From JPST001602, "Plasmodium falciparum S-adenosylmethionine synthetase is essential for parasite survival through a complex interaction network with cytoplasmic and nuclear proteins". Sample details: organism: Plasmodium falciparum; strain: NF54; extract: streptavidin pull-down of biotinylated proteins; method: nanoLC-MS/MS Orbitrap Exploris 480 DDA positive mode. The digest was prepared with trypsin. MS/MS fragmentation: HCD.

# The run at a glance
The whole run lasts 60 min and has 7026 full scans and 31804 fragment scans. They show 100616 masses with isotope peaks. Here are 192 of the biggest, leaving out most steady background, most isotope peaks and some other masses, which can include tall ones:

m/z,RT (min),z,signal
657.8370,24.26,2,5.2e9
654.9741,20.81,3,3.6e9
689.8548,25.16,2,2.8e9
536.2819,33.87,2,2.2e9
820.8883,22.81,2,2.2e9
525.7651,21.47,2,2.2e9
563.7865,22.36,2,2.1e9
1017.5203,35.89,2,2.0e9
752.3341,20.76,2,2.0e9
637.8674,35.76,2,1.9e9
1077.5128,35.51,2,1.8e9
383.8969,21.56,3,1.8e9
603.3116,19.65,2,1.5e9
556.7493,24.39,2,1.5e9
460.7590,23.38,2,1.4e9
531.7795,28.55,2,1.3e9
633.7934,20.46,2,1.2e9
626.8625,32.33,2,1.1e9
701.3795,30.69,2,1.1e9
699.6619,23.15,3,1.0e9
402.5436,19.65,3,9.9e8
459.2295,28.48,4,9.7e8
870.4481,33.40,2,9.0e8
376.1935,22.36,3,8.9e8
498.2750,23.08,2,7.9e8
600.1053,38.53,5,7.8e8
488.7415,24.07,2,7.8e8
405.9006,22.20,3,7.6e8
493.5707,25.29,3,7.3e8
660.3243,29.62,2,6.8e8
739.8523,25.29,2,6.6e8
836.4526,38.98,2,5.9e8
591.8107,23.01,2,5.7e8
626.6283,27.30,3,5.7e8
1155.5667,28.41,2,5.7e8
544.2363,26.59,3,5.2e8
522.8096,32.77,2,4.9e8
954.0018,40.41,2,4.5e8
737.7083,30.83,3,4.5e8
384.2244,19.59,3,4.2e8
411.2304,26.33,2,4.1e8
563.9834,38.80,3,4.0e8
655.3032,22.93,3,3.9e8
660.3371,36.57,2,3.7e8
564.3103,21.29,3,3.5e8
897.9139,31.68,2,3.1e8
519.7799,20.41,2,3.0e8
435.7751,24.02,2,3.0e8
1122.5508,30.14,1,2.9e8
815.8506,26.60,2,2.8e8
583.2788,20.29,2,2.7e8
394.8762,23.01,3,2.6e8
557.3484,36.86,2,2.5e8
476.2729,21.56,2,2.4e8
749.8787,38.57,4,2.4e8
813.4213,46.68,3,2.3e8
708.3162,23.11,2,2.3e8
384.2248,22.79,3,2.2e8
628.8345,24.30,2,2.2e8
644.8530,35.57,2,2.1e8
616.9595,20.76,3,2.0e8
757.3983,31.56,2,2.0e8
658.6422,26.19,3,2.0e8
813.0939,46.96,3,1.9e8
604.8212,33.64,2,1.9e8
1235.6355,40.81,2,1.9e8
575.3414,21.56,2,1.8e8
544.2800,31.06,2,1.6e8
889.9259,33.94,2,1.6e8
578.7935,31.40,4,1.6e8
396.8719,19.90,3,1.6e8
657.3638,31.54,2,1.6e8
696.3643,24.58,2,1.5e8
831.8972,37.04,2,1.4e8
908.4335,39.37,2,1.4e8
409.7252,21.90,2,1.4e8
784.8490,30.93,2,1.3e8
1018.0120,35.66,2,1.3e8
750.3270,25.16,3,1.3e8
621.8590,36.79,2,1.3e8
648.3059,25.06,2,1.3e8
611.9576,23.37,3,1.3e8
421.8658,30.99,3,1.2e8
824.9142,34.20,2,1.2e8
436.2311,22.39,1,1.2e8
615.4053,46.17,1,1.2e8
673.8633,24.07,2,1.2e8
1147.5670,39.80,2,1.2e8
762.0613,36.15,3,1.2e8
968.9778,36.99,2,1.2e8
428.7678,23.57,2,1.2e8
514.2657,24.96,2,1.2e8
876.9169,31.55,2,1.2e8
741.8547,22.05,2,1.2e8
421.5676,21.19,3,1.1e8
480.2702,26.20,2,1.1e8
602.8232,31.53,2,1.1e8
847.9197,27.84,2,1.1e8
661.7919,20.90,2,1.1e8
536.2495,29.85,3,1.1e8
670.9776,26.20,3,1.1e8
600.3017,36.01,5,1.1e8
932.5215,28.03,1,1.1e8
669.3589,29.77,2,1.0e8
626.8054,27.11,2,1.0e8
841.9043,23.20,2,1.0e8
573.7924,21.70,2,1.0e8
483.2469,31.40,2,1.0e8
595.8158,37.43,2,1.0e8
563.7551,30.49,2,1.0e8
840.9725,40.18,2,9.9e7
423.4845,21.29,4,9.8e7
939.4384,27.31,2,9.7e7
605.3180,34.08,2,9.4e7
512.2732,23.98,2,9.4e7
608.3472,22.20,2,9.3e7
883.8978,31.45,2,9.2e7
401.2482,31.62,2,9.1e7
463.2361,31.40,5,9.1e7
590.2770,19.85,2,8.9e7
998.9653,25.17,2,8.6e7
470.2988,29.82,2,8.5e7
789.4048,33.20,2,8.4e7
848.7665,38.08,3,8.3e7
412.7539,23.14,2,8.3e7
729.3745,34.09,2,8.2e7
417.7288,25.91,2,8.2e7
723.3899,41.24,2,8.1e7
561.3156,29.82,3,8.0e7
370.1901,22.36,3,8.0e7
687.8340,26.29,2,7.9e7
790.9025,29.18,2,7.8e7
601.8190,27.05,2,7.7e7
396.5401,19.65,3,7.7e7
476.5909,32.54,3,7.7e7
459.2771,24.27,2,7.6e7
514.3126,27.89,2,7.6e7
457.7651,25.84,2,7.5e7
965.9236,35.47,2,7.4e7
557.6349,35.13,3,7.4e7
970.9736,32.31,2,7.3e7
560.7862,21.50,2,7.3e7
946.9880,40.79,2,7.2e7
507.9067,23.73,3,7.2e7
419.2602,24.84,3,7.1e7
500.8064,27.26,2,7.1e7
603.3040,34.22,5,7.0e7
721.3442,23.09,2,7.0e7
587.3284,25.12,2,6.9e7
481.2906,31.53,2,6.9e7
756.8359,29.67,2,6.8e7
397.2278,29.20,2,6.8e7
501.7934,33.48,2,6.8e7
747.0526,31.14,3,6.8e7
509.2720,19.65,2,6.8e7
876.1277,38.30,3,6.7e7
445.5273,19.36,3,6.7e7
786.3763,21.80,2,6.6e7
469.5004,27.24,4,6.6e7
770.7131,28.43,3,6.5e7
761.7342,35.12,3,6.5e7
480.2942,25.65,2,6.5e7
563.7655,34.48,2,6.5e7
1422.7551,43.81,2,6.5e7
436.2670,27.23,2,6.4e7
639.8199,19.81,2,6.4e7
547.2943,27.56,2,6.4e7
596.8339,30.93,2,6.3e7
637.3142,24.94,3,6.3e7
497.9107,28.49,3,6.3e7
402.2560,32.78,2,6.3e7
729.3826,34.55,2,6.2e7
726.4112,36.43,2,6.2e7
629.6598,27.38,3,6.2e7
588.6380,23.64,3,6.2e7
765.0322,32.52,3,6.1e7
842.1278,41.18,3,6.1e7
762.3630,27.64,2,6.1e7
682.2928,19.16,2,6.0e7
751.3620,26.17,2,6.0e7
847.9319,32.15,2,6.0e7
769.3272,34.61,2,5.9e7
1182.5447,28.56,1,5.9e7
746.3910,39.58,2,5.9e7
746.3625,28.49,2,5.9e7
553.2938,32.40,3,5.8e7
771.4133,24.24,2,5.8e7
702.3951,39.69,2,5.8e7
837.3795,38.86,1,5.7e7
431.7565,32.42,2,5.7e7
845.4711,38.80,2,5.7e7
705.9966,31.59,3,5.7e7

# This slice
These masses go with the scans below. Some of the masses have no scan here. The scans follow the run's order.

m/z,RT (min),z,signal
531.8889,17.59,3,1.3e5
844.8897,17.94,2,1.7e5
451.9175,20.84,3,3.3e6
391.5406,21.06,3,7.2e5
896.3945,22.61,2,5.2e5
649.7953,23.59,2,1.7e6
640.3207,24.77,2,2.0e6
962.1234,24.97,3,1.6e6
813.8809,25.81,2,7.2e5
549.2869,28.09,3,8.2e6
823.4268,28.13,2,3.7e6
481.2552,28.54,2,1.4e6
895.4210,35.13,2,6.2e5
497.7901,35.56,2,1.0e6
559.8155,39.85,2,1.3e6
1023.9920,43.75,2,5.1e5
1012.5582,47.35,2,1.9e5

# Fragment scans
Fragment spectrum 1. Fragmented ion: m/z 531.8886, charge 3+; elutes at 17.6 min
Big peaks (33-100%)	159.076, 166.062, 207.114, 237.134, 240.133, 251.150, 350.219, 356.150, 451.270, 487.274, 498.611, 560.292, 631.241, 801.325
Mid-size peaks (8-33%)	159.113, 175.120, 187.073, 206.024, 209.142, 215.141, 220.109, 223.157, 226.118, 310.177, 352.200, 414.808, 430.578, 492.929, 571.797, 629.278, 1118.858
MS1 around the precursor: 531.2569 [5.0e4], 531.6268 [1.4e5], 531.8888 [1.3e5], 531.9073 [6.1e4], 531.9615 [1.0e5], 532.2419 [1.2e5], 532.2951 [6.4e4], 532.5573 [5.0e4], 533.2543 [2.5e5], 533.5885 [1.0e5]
Sequences that fit: unknown

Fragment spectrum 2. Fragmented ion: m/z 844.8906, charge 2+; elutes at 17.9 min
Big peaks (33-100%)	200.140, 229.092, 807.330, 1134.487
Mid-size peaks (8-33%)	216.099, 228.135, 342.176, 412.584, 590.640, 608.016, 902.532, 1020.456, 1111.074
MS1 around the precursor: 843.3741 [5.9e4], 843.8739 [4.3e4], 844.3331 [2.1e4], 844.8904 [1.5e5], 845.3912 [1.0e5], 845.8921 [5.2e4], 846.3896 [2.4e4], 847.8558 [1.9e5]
Sequences that fit:
1. NINNVNNVNC[Carbamidomethyl]GDDVK - 0.90
Labelled peaks: y7 807.330 | y9 1020.456 | y10 1134.487 | b2 228.135 | b3 342.176 | a2 200.140 | NN internal 229.092

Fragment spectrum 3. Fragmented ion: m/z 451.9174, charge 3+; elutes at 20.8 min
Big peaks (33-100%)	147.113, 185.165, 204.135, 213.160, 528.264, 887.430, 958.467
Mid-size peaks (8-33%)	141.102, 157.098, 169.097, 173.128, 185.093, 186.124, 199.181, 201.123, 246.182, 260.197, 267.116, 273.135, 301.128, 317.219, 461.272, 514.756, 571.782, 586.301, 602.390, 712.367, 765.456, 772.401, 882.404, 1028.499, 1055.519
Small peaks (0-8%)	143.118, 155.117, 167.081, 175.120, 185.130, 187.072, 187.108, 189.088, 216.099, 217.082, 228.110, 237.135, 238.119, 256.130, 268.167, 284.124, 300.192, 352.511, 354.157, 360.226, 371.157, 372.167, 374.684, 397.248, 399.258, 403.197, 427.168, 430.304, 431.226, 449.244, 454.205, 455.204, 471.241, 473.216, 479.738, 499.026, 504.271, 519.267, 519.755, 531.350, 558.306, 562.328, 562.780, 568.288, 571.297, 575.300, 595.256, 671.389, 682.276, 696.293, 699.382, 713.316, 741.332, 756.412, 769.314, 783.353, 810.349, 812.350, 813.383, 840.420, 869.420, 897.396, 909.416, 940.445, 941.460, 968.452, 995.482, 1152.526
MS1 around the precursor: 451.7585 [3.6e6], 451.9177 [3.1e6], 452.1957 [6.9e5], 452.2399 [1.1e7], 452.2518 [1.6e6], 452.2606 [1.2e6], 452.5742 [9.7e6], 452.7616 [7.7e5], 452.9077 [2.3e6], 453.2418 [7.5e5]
Sequences that fit:
1. VLISTQHAEDIK - 0.99
Labelled peaks: y1 147.113 | y2 260.197 | y4 504.271 | y5 575.300 | y6 712.367 | y7 840.420 | y8 941.460 | y8 2+ 471.241 | y9 1028.499 | y9 2+ 514.756 | y10 2+ 571.297 | b2 213.160 | y10-NH3 2+ 562.780 | a2 185.165 | STQH internal 454.205

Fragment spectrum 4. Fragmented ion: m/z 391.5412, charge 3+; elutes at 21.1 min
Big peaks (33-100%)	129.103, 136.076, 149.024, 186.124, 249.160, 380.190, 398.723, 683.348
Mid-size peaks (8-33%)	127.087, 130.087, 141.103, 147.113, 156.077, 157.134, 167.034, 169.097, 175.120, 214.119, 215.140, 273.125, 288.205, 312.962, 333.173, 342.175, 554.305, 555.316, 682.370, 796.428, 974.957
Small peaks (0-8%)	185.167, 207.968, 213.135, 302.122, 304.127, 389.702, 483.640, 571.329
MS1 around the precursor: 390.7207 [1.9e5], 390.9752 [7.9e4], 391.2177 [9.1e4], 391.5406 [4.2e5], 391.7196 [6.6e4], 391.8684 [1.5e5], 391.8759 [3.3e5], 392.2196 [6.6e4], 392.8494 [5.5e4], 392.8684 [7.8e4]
Sequences that fit:
1. NVYIEEHIR - 0.99
Labelled peaks: y1 175.120 | y2 288.205 | y3 2+ 213.135 | y4 554.305 | y5 683.348 | y5 2+ 342.175 | y6 796.428 | y6 2+ 398.723 | b2 214.119 | y5-H2O 2+ 333.173 | a2 186.124 | immonium Y 136.076

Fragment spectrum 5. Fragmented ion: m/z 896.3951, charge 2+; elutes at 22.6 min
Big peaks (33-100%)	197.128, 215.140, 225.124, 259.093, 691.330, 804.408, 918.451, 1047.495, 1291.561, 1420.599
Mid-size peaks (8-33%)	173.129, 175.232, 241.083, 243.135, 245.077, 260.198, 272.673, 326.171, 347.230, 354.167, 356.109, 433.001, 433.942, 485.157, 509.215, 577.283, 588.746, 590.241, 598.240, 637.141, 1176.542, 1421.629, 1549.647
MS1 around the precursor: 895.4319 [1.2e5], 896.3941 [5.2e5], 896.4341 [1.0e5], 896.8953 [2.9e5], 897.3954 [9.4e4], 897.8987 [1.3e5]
Sequences that fit:
1. ELEEDEENLNDDSLK - 0.99
Labelled peaks: y2 260.198 | y3 347.230 | y5 577.283 | y6 691.330 | y7 804.408 | y8 918.451 | y9 1047.495 | y10 1176.542 | y11 1291.561 | y12 1420.599 | y13 1549.647 | b2 243.135 | b2-H2O 225.124 | b3-H2O 354.167 | b5-H2O 598.240 | a2 215.140 | EE-H2O internal 241.083 | ED internal 245.077 | EE internal 259.093

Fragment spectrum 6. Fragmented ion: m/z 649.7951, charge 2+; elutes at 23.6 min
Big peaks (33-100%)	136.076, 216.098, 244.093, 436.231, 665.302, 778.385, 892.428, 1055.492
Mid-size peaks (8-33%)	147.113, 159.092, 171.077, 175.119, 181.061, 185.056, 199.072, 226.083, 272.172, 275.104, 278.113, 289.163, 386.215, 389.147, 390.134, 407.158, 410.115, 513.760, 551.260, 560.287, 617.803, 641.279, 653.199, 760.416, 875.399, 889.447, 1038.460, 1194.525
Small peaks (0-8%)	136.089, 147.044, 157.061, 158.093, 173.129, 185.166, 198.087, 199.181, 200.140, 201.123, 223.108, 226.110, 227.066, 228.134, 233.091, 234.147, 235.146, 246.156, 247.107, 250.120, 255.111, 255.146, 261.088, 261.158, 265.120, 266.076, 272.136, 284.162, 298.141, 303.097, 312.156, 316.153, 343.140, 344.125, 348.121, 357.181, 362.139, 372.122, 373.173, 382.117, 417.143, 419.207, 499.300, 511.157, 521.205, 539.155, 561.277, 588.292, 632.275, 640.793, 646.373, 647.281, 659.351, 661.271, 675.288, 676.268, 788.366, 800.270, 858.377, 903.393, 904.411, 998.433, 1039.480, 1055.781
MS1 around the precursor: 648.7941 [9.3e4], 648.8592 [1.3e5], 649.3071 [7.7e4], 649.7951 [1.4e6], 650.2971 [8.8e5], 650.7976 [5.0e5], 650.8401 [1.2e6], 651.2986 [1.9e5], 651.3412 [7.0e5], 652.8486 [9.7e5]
Sequences that fit:
1. NEYNLNDFNR - 0.99
Labelled peaks: y1 175.119 | y2 289.163 | y3 436.231 | y4 551.260 | y5 665.302 | y6 778.385 | y7 892.428 | y8 1055.492 | b2 244.093 | b3 407.158 | b4 521.205 | y1-NH3 158.093 | y2-NH3 272.136 | y3-NH3 419.207 | y7-NH3 875.399 | y8-NH3 1038.460 | b2-H2O 226.083 | b2-NH3 227.066 | b3-H2O 389.147 | b3-NH3 390.134 | a2 216.098 | precursor-H2O 2+ 640.793 | precursor-NH3 2+ 641.279 | NL-CO internal 200.140 | NL internal 228.134 | YN-CO internal 250.120 | YN internal 278.113 | immonium Y 136.076

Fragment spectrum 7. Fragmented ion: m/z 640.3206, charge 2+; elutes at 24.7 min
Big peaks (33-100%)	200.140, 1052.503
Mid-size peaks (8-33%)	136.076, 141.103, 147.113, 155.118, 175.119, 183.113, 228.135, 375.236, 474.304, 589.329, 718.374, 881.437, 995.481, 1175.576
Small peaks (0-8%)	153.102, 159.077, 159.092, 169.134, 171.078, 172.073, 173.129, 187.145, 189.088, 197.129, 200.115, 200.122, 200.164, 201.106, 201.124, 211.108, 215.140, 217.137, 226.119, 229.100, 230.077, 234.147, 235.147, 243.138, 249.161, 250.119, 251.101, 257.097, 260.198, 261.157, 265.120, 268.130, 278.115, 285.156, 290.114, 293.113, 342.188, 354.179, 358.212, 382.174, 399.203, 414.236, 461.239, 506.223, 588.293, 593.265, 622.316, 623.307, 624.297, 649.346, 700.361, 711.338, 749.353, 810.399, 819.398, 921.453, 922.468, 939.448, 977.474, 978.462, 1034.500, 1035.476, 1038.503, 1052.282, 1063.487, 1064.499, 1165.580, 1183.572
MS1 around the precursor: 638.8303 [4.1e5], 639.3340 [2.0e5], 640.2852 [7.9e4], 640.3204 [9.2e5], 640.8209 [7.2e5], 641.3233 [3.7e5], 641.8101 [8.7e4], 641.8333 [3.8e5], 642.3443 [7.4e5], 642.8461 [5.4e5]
Sequences that fit:
1. NIGNYEDVSIR - 0.99
Labelled peaks: y1 175.119 | y3 375.236 | y4 474.304 | y5 589.329 | y6 718.374 | y7 881.437 | y8 995.481 | y9 1052.503 | y10 1165.580 | b2 228.135 | b3 285.156 | b4 399.203 | y3-NH3 358.212 | y6-H2O 700.361 | y8-H2O 977.474 | y8-NH3 978.462 | y9-H2O 1034.500 | y9-NH3 1035.476 | b2-NH3 211.108 | b3-NH3 268.130 | b4-NH3 382.174 | a2 200.140 | GN internal 172.073 | SI-CO internal 173.129 | SI-H2O internal 183.113 | SI internal 201.124 | NY-CO internal 250.119 | YE-CO internal 265.120 | NY internal 278.115 | YE internal 293.113 | immonium Y 136.076

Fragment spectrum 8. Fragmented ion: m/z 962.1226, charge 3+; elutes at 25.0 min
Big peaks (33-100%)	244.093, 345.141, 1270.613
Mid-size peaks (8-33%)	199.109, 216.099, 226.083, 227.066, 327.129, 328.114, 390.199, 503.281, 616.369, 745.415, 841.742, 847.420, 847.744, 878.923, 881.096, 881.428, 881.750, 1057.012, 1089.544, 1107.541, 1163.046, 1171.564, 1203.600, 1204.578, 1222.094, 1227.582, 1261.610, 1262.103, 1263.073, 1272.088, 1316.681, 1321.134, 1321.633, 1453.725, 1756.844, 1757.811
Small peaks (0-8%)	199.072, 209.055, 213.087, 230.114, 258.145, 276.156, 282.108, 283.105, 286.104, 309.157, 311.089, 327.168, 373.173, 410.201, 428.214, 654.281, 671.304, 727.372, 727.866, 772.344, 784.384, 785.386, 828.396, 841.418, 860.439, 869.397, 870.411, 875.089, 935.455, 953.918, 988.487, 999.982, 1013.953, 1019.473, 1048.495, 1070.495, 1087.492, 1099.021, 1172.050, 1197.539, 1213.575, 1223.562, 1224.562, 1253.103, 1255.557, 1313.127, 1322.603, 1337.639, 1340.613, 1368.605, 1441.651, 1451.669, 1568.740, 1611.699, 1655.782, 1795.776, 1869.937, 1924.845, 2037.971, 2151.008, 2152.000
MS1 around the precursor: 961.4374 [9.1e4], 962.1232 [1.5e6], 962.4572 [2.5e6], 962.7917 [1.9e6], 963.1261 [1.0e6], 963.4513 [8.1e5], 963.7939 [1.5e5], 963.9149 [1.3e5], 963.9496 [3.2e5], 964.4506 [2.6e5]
Sequences that fit:
1. NETPTQTNEITSDHLNTQDEIINEK - 0.99
Labelled peaks: y2 276.156 | y3 390.199 | y4 503.281 | y5 616.369 | y6 745.415 | y7 860.439 | y8 988.487 | y9 1089.544 | y10 1203.600 | y11 1316.681 | y12 1453.725 | y12 2+ 727.372 | y13 1568.740 | y14 1655.782 | y14 2+ 828.396 | y15 1756.844 | y15 2+ 878.923 | y16 1869.937 | y16 2+ 935.455 | y17 2+ 999.982 | y18 2+ 1057.012 | y19 2+ 1107.541 | y20 2+ 1171.564 | y21 2+ 1222.094 | y22 2+ 1270.613 | y23 2+ 1321.134 | y23 3+ 881.096 | b2 244.093 | b3 345.141 | b6 671.304 | b7 772.344 | b16 1795.776 | b19 2+ 1070.495 | y2-H2O 258.145 | y3-NH3 373.173 | y15-NH3 2+ 870.411 | y18-NH3 2+ 1048.495 | y19-NH3 2+ 1099.021 | y20-NH3 2+ 1163.046 | y21-NH3 2+ 1213.575 | y22-H2O 2+ 1261.610 | y22-NH3 2+ 1262.103 | b2-H2O 226.083 | b2-NH3 227.066 | b3-H2O 327.129 | b3-NH3 328.114 | b6-NH3 654.281 | a2 216.099 | TP internal 199.109 | TQ internal 230.114 | PTQ-H2O internal 309.157 | PTQ internal 327.168 | TPTQ internal 428.214 | y23 3+ isotope 881.428 | y23 2+ isotope 1321.633

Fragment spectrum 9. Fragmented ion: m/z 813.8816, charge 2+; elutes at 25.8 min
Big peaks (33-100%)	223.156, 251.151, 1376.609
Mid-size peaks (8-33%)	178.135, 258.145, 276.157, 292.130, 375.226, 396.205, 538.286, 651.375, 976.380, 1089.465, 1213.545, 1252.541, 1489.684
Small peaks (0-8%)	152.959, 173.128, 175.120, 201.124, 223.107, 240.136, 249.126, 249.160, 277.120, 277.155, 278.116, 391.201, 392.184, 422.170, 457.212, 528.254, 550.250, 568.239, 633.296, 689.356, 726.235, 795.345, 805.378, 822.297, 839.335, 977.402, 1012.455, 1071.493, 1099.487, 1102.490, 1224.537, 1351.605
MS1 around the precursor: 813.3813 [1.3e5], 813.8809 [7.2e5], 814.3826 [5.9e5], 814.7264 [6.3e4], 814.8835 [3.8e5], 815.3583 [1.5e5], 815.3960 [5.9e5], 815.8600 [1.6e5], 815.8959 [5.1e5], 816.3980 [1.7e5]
Sequences that fit:
1. HIYNSMDDLYVEK - 0.99
Labelled peaks: y2 276.157 | y3 375.226 | y4 538.286 | y5 651.375 | y8 1012.455 | y9 1099.487 | y9 2+ 550.250 | y10 1213.545 | y11 1376.609 | y12 1489.684 | b2 251.151 | b4 528.254 | b8 976.380 | b9 1089.465 | b10 1252.541 | b11 1351.605 | y2-H2O 258.145 | b3-H2O 396.205 | b7-H2O 2+ 422.170 | a2 223.156 | a10 1224.537 | precursor-NH3 2+ 805.378 | IY-CO internal 249.160 | IY internal 277.155 | YN internal 278.116 | DLY internal 392.184

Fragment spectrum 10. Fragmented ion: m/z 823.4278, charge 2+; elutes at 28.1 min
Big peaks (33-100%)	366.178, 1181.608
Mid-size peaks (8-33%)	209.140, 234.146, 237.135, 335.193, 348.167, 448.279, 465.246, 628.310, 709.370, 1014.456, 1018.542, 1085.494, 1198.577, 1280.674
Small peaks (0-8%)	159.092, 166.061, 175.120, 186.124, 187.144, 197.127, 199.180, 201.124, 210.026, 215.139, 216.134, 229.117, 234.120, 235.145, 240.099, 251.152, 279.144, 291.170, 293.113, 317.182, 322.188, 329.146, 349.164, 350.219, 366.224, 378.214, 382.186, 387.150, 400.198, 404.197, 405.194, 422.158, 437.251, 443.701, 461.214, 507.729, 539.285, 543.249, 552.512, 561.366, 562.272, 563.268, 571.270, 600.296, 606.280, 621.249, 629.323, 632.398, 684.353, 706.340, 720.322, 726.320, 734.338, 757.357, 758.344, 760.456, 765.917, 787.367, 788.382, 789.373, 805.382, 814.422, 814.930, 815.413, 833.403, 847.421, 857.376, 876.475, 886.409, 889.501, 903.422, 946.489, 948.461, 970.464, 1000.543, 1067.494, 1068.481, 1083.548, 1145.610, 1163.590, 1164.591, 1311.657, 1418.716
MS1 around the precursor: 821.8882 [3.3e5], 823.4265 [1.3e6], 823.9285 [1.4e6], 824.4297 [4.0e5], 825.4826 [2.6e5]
Sequences that fit:
1. DLHVYEEQALITSK - 0.99
Labelled peaks: y2 234.146 | y3 335.193 | y4 448.279 | y5 561.366 | y6 632.398 | y7 760.456 | y8 889.501 | y9 1018.542 | y10 1181.608 | y11 1280.674 | y12 2+ 709.370 | y13 2+ 765.917 | b2 229.117 | b3 366.178 | b4 465.246 | b5 628.310 | b6 757.357 | b7 2+ 443.701 | b8 1014.456 | b8 2+ 507.729 | b9 1085.494 | b9 2+ 543.249 | b10 1198.577 | b11 1311.657 | y2-H2O 216.134 | y3-H2O 317.182 | y9-H2O 1000.543 | y10-H2O 1163.590 | y10-NH3 1164.591 | b3-H2O 348.167 | a2 201.124 | a4 437.251 | precursor-H2O 2+ 814.422 | IT-CO internal 187.144 | IT-H2O internal 197.127 | HV-CO internal 209.140 | IT internal 215.139 | HV internal 237.135 | LH internal 251.152 | YE internal 293.113 | EQA internal 329.146 | LHV internal 350.219 | EEQ internal 387.150 | HVY internal 400.198 | YEE internal 422.158 | precursor-H2O 2+ isotope 814.930

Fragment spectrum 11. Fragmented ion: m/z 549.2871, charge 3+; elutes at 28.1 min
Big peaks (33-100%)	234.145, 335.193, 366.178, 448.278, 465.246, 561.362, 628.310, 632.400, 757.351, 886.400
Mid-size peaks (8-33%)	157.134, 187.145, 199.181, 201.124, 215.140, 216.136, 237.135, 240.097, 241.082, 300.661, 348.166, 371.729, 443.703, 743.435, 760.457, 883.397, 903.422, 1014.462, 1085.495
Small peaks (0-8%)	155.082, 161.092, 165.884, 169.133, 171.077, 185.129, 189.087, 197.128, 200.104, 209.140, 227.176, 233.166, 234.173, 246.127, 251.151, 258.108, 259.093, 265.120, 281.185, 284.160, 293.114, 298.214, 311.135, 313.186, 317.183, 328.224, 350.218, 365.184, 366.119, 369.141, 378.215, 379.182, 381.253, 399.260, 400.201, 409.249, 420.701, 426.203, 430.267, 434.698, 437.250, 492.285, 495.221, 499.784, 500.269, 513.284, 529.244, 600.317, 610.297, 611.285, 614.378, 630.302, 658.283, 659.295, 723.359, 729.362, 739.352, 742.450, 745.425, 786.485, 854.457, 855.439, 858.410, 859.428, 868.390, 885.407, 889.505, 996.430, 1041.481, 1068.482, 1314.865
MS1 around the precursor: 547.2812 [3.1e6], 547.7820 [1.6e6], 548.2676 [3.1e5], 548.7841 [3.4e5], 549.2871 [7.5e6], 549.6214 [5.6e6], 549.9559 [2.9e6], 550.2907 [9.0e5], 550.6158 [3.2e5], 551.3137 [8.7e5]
Same neutral mass as scan 10, at another charge and at about the same time. Shared peaks include scan 10's b9, y2, y3, y4, y5, y6, y7 and y8.
Sequences that fit:
1. DLHVYEEQALITSK - 0.99
Labelled peaks: y2 234.145 | y3 335.193 | y4 448.278 | y5 561.362 | y5 2+ 281.185 | y6 632.400 | y7 760.457 | y8 889.505 | b3 366.178 | b4 465.246 | b5 628.310 | b6 757.351 | b6 2+ 379.182 | b7 886.400 | b7 2+ 443.703 | b8 1014.462 | b9 1085.495 | y2-H2O 216.136 | y3-H2O 317.183 | y4-H2O 430.267 | y7-H2O 742.450 | y7-NH3 743.435 | y7-H2O 2+ 371.729 | b3-H2O 348.166 | b5-H2O 610.297 | b6-H2O 739.352 | b7-H2O 868.390 | b7-H2O 2+ 434.698 | a2 201.124 | a4 437.250 | a5 600.317 | a6 729.362 | AL-CO internal 157.134 | TS-CO internal 161.092 | TS-H2O internal 171.077 | AL internal 185.129 | IT-CO internal 187.145 | TS internal 189.087 | IT-H2O internal 197.128 | LI-CO internal 199.181 | QA internal 200.104 | HV-CO internal 209.140 | IT internal 215.140 | LI internal 227.176 | HV internal 237.135 | EQ-H2O internal 240.097 | EE-H2O internal 241.082 | LH internal 251.151 | EQ internal 258.108 | EE internal 259.093 | YE-CO internal 265.120 | YE internal 293.114 | ALI internal 298.214 | QAL internal 313.186 | LIT internal 328.224 | LHV internal 350.218 | ALIT internal 399.260 | HVY internal 400.201 | LHVY internal 513.284 | HVYE internal 529.244

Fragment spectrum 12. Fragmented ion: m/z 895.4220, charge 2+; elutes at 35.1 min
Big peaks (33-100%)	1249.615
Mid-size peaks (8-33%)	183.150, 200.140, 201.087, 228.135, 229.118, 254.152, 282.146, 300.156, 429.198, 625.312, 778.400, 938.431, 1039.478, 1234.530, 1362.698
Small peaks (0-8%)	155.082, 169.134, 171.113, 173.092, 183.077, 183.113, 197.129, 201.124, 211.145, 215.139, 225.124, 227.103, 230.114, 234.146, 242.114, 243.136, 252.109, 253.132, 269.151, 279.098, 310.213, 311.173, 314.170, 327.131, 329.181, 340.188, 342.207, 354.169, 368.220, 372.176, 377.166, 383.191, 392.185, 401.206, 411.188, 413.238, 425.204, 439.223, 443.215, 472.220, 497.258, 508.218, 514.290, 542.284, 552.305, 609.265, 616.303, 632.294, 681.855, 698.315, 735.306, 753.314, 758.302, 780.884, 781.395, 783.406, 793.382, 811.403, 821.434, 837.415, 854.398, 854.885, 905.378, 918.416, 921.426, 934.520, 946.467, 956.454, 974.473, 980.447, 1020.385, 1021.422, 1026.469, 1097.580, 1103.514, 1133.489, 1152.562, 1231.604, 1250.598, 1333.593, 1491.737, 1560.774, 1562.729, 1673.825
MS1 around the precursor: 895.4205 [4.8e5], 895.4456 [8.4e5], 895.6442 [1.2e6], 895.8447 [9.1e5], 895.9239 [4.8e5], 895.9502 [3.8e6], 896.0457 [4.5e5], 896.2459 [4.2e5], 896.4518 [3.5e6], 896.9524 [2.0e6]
Sequences that fit:
1. NITQVTIDFSYMDDK - 0.90
Labelled peaks: y3 377.166 | y6 758.302 | y7 905.378 | y8 1020.385 | y9 1133.489 | y10 1234.530 | y11 1333.593 | y13 1562.729 | b2 228.135 | b3 329.181 | y10-NH3 2+ 609.265 | b3-H2O 311.173 | b4-H2O 439.223 | a2 200.140

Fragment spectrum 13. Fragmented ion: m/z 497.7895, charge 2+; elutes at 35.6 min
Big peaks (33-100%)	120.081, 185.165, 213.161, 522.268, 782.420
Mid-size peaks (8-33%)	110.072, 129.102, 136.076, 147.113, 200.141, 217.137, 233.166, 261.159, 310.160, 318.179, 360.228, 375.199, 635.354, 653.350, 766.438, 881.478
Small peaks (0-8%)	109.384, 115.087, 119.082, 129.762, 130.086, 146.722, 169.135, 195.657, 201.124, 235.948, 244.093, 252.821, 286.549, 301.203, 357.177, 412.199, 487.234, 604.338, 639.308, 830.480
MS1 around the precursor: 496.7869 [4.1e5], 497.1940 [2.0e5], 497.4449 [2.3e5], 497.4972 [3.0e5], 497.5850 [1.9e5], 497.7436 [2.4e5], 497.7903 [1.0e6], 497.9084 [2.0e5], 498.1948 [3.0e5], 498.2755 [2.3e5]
Sequences that fit:
1. LVFLFGGNK - 0.99
Labelled peaks: y1 147.113 | y2 261.159 | y3 318.179 | y4 375.199 | y5 522.268 | y6 635.354 | y7 782.420 | y8 881.478 | b2 213.161 | b3 360.228 | y1-H2O 129.102 | y1-NH3 130.086 | a2 185.165 | immonium F 120.081

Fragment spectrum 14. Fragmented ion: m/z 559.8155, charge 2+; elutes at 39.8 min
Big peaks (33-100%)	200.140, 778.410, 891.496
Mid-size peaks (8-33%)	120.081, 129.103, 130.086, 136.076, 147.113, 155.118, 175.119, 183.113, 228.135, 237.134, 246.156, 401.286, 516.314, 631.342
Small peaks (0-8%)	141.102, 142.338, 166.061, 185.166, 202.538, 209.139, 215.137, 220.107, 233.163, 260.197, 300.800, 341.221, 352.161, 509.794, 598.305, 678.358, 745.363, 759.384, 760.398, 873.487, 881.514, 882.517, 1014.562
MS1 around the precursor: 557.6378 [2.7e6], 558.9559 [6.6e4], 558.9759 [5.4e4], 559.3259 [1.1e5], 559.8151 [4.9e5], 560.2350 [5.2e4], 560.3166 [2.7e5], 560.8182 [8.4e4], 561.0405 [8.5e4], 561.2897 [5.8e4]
Sequences that fit:
1. NILFDDLLR - 0.99
Labelled peaks: y1 175.119 | y3 401.286 | y4 516.314 | y5 631.342 | y6 778.410 | y7 891.496 | b2 228.135 | b3 341.221 | y6-H2O 760.398 | y7-H2O 873.487 | a2 200.140 | immonium F 120.081

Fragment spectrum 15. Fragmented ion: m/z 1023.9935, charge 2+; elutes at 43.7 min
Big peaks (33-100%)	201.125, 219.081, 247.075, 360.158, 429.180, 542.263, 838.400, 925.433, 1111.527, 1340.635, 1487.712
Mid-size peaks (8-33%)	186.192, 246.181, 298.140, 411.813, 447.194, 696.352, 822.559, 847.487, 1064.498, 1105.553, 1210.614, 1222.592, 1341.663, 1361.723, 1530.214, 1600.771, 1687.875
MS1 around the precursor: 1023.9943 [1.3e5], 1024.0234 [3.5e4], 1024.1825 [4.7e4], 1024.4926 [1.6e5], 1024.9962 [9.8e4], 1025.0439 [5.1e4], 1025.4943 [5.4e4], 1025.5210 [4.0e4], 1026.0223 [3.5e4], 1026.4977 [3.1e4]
Sequences that fit:
1. DMISIFTQSVSSNFEDVK - 0.99
Labelled peaks: y2 246.181 | y7 838.400 | y8 925.433 | y10 1111.527 | y12 1340.635 | y13 1487.712 | y14 1600.771 | b2 247.075 | b3 360.158 | b4 447.194 | b4-H2O 429.180 | b5-H2O 542.263 | a2 219.081 | IS internal 201.125

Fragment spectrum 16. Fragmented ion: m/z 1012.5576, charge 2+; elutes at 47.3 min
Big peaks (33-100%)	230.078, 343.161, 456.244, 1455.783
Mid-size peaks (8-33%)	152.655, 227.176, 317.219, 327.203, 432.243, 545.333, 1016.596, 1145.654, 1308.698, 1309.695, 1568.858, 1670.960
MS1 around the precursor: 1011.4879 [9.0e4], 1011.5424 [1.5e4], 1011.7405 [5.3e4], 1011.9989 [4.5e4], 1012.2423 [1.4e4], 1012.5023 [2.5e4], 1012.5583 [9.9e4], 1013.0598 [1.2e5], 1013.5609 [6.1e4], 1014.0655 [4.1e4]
Sequences that fit:
1. NDILIFYEGSTLLIDGIK - 0.99
Labelled peaks: y3 317.219 | y4 432.243 | y5 545.333 | y10 1016.596 | y11 1145.654 | y12 1308.698 | y13 1455.783 | y14 1568.858 | b2 230.078 | b3 343.161 | b4 456.244 | IL internal 227.176 | y12 isotope 1309.695

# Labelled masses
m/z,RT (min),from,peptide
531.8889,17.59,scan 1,unassigned
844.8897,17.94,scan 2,NINNVNNVNC[Carbamidomethyl]GDDVK
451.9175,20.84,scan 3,VLISTQHAEDIK
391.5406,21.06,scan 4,NVYIEEHIR
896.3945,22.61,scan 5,ELEEDEENLNDDSLK
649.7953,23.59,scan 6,NEYNLNDFNR
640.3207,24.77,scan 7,NIGNYEDVSIR
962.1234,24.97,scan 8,NETPTQTNEITSDHLNTQDEIINEK
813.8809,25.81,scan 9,HIYNSMDDLYVEK
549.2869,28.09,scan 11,DLHVYEEQALITSK
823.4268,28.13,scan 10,DLHVYEEQALITSK
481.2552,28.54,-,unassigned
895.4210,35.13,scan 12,NITQVTIDFSYMDDK
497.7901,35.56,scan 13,LVFLFGGNK
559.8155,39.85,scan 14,NILFDDLLR
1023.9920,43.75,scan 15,DMISIFTQSVSSNFEDVK
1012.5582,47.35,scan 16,NDILIFYEGSTLLIDGIK